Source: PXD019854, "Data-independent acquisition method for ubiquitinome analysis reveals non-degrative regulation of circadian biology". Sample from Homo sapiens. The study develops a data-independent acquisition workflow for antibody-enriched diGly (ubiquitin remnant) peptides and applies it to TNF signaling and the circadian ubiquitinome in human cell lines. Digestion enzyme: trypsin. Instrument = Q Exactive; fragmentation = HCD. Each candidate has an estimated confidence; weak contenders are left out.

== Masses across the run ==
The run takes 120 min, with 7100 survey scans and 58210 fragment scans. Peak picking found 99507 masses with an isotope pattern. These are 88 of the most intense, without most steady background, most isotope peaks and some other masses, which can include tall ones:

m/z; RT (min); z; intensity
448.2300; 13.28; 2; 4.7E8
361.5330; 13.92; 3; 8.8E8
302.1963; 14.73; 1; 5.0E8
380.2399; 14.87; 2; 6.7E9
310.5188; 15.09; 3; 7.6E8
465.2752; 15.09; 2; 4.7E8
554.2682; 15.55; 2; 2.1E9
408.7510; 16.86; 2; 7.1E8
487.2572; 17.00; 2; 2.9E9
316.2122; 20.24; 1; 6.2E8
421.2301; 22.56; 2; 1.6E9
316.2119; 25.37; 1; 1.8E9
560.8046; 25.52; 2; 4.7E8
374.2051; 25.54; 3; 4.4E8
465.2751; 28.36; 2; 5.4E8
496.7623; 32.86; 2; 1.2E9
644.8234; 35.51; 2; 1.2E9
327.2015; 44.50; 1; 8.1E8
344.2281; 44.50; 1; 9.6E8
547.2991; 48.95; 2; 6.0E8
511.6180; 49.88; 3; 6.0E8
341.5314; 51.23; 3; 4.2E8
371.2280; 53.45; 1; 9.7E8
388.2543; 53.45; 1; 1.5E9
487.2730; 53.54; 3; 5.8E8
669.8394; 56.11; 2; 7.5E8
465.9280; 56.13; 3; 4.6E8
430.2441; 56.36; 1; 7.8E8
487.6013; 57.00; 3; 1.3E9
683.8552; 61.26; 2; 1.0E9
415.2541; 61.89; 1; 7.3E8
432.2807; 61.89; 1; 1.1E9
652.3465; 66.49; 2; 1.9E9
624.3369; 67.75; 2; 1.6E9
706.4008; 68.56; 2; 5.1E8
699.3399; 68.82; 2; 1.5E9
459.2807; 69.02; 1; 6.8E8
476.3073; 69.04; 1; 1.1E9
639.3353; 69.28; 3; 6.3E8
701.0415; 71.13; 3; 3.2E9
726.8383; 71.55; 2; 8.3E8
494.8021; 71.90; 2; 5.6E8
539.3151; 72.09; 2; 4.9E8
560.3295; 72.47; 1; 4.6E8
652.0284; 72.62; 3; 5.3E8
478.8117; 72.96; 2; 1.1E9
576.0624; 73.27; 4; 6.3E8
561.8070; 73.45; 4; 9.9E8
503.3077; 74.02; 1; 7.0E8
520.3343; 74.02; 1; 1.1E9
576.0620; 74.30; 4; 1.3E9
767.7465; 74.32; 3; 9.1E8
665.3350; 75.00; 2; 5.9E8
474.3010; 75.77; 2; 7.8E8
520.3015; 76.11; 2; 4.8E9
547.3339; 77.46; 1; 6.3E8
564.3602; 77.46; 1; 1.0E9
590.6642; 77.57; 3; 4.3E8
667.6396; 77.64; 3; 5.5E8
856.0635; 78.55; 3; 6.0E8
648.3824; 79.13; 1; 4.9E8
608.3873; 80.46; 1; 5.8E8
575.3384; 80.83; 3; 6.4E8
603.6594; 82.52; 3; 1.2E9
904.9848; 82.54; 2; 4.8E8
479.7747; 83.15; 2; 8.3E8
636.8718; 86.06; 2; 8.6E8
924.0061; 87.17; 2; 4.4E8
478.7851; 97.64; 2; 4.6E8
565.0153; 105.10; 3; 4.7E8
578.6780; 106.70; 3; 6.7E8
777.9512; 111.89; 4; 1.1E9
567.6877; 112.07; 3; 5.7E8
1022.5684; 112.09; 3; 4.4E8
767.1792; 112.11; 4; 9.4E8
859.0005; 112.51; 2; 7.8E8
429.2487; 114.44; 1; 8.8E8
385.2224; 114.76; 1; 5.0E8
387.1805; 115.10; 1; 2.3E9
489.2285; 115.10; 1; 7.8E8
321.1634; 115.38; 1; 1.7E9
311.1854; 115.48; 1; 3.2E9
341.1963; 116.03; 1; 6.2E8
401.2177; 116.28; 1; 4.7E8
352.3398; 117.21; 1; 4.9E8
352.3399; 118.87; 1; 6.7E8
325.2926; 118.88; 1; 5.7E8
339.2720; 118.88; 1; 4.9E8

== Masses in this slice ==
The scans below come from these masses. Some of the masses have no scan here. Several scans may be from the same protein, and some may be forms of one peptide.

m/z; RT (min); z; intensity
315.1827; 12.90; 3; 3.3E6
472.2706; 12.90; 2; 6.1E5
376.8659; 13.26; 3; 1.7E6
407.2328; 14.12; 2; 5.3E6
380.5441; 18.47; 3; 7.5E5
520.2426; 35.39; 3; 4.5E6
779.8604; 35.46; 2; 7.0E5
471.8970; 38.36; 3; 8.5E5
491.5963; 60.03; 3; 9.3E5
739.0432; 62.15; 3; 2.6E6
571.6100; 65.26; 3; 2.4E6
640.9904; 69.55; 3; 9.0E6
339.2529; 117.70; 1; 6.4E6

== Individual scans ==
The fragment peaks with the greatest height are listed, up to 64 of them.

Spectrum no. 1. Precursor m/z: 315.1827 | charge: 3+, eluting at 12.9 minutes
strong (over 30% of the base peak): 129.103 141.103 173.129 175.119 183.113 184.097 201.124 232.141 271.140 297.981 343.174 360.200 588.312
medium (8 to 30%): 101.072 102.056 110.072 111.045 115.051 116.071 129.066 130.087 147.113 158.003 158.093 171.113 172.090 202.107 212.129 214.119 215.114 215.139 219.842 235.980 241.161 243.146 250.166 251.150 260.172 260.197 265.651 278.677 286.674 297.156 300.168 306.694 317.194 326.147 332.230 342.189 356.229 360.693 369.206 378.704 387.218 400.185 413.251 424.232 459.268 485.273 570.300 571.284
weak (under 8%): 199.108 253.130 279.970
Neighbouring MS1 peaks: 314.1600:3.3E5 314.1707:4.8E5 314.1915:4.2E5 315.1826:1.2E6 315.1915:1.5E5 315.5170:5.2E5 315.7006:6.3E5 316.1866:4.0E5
Proposed sequence: KVQEVQGR [probable, 95%]
Assignments:
imm Q: 101.07
imm E: 102.06
y1-NH3: 158.09
y3-NH3^2: 172.09
y1: 175.12
y2-NH3: 215.11
y2: 232.14
y3-H2O: 342.19
y3-NH3: 343.17
b3: 356.23
y3: 360.20
y4: 459.27
b4: 485.27
y5-H2O: 570.30
y5-NH3: 571.28
y5: 588.31

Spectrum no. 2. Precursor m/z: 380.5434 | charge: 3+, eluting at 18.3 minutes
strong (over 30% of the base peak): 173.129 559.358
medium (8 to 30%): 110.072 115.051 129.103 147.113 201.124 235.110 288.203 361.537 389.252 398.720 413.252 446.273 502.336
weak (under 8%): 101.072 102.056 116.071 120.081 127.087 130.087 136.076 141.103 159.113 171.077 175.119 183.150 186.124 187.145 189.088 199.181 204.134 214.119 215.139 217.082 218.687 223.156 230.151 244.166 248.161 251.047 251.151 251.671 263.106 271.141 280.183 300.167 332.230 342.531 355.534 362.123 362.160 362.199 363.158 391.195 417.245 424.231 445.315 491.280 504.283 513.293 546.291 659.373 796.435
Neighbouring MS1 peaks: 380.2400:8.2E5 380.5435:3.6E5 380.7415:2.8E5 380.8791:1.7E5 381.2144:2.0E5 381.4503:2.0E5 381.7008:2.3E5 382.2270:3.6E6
Proposed sequence: TK[+114.0429]HLEELR [probable, 90%]
Assignments:
imm E: 102.06
imm H: 110.07
y1: 175.12
y2: 288.20
b5^2: 362.20
y6^2: 398.72
y3: 417.25
y4: 546.29
y5: 659.37
y6: 796.44

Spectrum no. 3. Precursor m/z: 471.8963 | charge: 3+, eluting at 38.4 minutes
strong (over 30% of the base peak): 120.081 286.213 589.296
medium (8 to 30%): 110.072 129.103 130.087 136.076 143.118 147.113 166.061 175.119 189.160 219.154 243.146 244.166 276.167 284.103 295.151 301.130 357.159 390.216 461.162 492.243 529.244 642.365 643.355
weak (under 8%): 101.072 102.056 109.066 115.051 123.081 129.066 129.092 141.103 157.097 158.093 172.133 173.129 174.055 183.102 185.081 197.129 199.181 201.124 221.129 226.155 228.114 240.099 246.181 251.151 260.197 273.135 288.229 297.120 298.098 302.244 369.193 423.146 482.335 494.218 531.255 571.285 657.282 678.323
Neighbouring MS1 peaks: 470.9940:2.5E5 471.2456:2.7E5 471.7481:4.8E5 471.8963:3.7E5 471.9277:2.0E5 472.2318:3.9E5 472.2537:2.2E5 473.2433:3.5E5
Proposed sequence: K[+114.0429]SNSFFPSETR [secure, 99%]
Assignments:
imm E: 102.06
imm F: 120.08
y1-NH3: 158.09
y1: 175.12
y2: 276.17
y5^2: 295.15
y4: 492.24
b4: 531.26
y5-H2O: 571.29
y5: 589.30
b5: 678.32

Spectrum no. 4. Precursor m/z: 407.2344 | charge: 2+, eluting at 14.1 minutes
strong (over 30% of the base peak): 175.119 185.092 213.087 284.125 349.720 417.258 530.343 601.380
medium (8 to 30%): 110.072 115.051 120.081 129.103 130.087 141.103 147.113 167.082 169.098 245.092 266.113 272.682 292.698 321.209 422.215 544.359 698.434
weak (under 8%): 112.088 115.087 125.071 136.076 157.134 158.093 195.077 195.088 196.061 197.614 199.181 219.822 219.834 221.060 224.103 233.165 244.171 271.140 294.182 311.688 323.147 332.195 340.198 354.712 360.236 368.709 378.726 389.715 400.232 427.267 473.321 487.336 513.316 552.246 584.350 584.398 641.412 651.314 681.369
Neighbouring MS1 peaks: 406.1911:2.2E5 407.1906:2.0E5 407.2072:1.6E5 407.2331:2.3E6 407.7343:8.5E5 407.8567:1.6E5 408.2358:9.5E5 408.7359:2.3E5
Proposed sequence: DPALKNR [probable, 90%]
Assignments:
imm R-NH3: 112.09
internal PA-CO: 141.10
y1-NH3: 158.09
internal PA: 169.10
y1: 175.12
a2: 185.09
b2-H2O: 195.08
b2: 213.09
b3-H2O: 266.11
b3: 284.13
y6^2: 349.72
y3-NH3: 400.23
y3: 417.26
internal ALKN: 427.27
y4-NH3: 513.32
y4: 530.34
y5-NH3: 584.35
y5: 601.38
y6: 698.43

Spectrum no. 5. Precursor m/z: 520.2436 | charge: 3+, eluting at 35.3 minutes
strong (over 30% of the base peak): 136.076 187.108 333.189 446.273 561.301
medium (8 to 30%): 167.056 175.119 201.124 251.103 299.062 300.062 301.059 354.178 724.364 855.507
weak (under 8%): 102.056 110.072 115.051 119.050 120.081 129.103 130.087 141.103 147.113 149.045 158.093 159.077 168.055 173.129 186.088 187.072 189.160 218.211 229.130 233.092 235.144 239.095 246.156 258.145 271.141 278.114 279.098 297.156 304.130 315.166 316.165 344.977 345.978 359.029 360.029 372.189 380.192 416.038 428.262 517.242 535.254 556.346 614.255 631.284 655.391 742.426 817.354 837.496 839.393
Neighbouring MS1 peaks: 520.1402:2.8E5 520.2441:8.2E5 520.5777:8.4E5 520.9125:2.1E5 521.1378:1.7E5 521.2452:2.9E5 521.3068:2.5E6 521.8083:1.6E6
Proposed sequence: EK[+114.0429]YNADYDLSAR [secure, 99%]
Assignments:
a1: 102.06
imm Y: 136.08
y1-NH3: 158.09
internal SA: 159.08
internal LS-CO: 173.13
y1: 175.12
internal NA: 186.09
internal AD: 187.07
internal LS: 201.12
y2-NH3: 229.13
y2: 246.16
internal DY-CO: 251.10
internal YN: 278.11
internal DY: 279.10
y3-NH3: 316.17
y3: 333.19
b2-H2O: 354.18
b2: 372.19
y4-H2O: 428.26
y4: 446.27
b3-H2O: 517.24
b3: 535.25
y5: 561.30
b4-H2O: 631.28
y6: 724.36
b6-H2O: 817.35
y7: 839.39

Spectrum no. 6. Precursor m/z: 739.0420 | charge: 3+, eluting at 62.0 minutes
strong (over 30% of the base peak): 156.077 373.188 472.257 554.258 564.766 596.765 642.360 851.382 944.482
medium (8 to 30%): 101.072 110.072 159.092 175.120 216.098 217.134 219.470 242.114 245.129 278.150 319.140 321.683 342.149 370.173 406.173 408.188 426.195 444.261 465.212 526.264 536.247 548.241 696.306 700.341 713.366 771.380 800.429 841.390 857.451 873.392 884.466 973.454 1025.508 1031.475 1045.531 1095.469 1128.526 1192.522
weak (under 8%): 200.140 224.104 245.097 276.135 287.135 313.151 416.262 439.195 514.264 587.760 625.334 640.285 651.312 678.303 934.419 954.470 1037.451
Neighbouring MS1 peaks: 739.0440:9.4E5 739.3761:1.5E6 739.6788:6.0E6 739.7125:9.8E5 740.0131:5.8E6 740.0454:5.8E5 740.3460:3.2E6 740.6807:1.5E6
Proposed sequence: K[+114.0429]EAAWAITNATSGGTPEQIR [secure, 99%]
Assignments:
imm Q: 101.07
imm W: 159.09
y1: 175.12
internal GGT: 216.10
internal TNA: 287.14
internal GGTP: 313.15
y5^2: 321.68
y3: 416.26
b3-NH3: 426.20
internal WAIT: 472.26
b4: 514.26
y5-NH3: 625.33
y5: 642.36
b5: 700.34
b6: 771.38
y7: 800.43
y8: 857.45
b7: 884.47
y9: 944.48
y10: 1045.53

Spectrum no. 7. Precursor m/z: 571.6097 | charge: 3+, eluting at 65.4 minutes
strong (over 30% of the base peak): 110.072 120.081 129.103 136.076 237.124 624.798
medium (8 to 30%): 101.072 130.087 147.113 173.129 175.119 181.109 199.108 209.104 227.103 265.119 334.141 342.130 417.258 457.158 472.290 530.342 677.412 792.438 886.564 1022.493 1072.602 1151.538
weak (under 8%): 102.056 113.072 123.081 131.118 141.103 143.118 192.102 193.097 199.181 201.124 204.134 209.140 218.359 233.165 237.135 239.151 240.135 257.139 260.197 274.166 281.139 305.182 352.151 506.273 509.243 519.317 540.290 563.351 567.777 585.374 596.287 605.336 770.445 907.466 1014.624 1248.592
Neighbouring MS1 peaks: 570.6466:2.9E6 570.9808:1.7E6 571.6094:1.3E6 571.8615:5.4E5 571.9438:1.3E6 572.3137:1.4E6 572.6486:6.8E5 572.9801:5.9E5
Proposed sequence: TYSLPEDDDFIK[+114.0429]R [secure, 99%]
Assignments:
imm E: 102.06
imm F: 120.08
imm Y: 136.08
internal SL-CO: 173.13
y1: 175.12
internal PE-CO: 199.11
internal SL: 201.12
internal PE: 227.10
a2: 237.12
b2: 265.12
b3-H2O: 334.14
internal PED: 342.13
b3: 352.15
y2: 417.26
internal PEDD: 457.16
y3: 530.34
y9^2: 624.80
y4: 677.41
y5: 792.44
y6: 907.47
y7: 1022.49
y8: 1151.54
y9: 1248.59
Likely interfering peptide: HAPSLHGSTELLPLSR (3+), giving b2 209.10, y4 472.29, b5 506.27, y5 585.37, y10 1072.60

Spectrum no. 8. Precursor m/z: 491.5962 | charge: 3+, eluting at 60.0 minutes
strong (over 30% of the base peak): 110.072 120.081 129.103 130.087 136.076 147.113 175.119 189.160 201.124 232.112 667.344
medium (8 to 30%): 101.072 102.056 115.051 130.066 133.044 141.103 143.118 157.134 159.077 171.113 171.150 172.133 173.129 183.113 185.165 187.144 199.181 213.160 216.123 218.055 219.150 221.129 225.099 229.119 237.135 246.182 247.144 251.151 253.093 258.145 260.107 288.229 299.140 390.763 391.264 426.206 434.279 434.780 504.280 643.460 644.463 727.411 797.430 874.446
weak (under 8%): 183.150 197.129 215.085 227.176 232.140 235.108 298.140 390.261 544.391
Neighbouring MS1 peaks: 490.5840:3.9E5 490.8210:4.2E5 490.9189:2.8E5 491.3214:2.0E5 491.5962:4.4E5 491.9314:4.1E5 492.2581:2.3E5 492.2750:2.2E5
Proposed sequence: IDISAVM[+15.9949]SVHSAVK [probable, 90%]
Assignments:
imm H: 110.07
y1-H2O: 129.10
y1-NH3: 130.09
y1: 147.11
a2: 201.12
b2: 229.12
y2: 246.18
internal SAV: 258.15
y7: 727.41
y8: 874.45

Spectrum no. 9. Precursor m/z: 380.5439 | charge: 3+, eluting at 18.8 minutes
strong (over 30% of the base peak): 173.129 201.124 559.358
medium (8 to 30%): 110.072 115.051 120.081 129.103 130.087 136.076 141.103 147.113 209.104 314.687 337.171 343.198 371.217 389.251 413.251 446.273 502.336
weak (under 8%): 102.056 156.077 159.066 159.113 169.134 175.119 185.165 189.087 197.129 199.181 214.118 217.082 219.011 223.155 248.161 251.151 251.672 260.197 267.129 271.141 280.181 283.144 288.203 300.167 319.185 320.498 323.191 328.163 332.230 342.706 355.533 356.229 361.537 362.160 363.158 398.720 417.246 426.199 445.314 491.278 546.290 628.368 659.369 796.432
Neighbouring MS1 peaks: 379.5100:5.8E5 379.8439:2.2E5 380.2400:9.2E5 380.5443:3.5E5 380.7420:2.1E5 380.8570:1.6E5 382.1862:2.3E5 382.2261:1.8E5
Same precursor as scan 2. Recurring here: that scan's y1, y2, y3, y4, y5, y6 and y6^2.
Proposed sequence: TK[+114.0429]HLEELR [probable, 90%]
Assignments:
imm E: 102.06
imm H: 110.07
y1: 175.12
y2: 288.20
y6^2: 398.72
y3: 417.25
y4: 546.29
y5: 659.37
y6: 796.43

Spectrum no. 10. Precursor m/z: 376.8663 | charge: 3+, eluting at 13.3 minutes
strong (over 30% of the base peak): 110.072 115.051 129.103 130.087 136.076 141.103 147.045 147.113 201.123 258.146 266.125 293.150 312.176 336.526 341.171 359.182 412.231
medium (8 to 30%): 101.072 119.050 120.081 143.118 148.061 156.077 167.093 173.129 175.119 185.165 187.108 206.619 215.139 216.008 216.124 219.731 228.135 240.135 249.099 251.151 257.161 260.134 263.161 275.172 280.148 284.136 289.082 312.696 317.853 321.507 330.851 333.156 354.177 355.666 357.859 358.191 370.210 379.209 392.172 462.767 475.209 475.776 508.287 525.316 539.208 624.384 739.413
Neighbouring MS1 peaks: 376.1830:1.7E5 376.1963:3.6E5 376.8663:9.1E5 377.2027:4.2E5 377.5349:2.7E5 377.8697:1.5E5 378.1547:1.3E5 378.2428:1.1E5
Proposed sequence: M[+15.9949]K[+114.0429]DVLHQK [secure, 99%]
Assignments:
imm Q: 101.07
imm H: 110.07
y1-H2O: 129.10
y1-NH3: 130.09
y1: 147.11
y3^2: 206.62
y2-H2O: 257.16
y2-NH3: 258.15
y4^2: 263.16
y2: 275.17
y5^2: 312.70
b5^2: 359.18
y6^2: 370.21
internal LHQ: 379.21
y3: 412.23
y4-NH3: 508.29
y4: 525.32
y5: 624.38
y6: 739.41

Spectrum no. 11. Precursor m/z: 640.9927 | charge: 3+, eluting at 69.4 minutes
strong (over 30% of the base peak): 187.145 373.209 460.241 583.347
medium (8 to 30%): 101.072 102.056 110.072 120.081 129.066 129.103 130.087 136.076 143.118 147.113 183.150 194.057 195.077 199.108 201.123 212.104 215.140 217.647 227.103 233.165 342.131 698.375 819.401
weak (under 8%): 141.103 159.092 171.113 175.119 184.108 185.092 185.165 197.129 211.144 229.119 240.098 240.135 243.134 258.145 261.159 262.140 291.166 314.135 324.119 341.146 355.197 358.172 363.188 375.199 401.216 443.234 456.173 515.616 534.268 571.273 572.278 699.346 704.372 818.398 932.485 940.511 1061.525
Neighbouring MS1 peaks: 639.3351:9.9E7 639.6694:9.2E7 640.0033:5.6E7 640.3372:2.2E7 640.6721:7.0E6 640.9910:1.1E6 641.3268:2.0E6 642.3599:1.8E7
Proposed sequence: NPEDPLSEVK[+114.0429]DPLPEK [secure, 99%]
Assignments:
imm E: 102.06
y1-H2O: 129.10
y1-NH3: 130.09
y1: 147.11
a2: 184.11
b2-NH3: 195.08
b2: 212.10
y2-H2O: 258.15
b3-NH3: 324.12
b3: 341.15
internal PED: 342.13
y3-H2O: 355.20
y3: 373.21
b4: 456.17
y5: 583.35
y6: 698.38
y7: 940.51

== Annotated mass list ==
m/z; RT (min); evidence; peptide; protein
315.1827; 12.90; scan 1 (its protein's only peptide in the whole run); KVQEVQGR; TTN (rests on one peptide)
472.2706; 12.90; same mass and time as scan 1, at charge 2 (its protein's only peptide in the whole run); KVQEVQGR; TTN (rests on one peptide)
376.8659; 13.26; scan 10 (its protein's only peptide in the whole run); M[+15.9949]K[+114.0429]DVLHQK; BLTP1 (rests on one peptide)
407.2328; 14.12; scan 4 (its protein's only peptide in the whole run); DPALKNR; CNTFR (rests on one peptide)
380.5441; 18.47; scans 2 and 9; TK[+114.0429]HLEELR; CCDC93
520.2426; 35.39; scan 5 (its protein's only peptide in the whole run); EK[+114.0429]YNADYDLSAR; MTX1 (rests on one peptide)
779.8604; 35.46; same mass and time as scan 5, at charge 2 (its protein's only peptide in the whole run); EK[+114.0429]YNADYDLSAR; MTX1 (rests on one peptide)
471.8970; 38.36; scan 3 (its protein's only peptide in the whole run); K[+114.0429]SNSFFPSETR; DYRK4 (rests on one peptide)
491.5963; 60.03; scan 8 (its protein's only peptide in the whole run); IDISAVM[+15.9949]SVHSAVK; PWWP3B (rests on one peptide)
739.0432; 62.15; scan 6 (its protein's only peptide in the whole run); K[+114.0429]EAAWAITNATSGGTPEQIR; KPNA5 (or a close relative) (rests on one peptide)
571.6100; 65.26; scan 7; TYSLPEDDDFIK[+114.0429]R; CCDC93
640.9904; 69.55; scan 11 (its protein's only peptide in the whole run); NPEDPLSEVK[+114.0429]DPLPEK; PCNX1 (rests on one peptide)
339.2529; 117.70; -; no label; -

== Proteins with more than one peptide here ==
- Scans 2, 7 and 9: 2 peptides of Coiled-coil domain-containing protein 93 (CCDC93, Q567U6). These scans cover residues 149-161 and 330-337 of its 631 residues.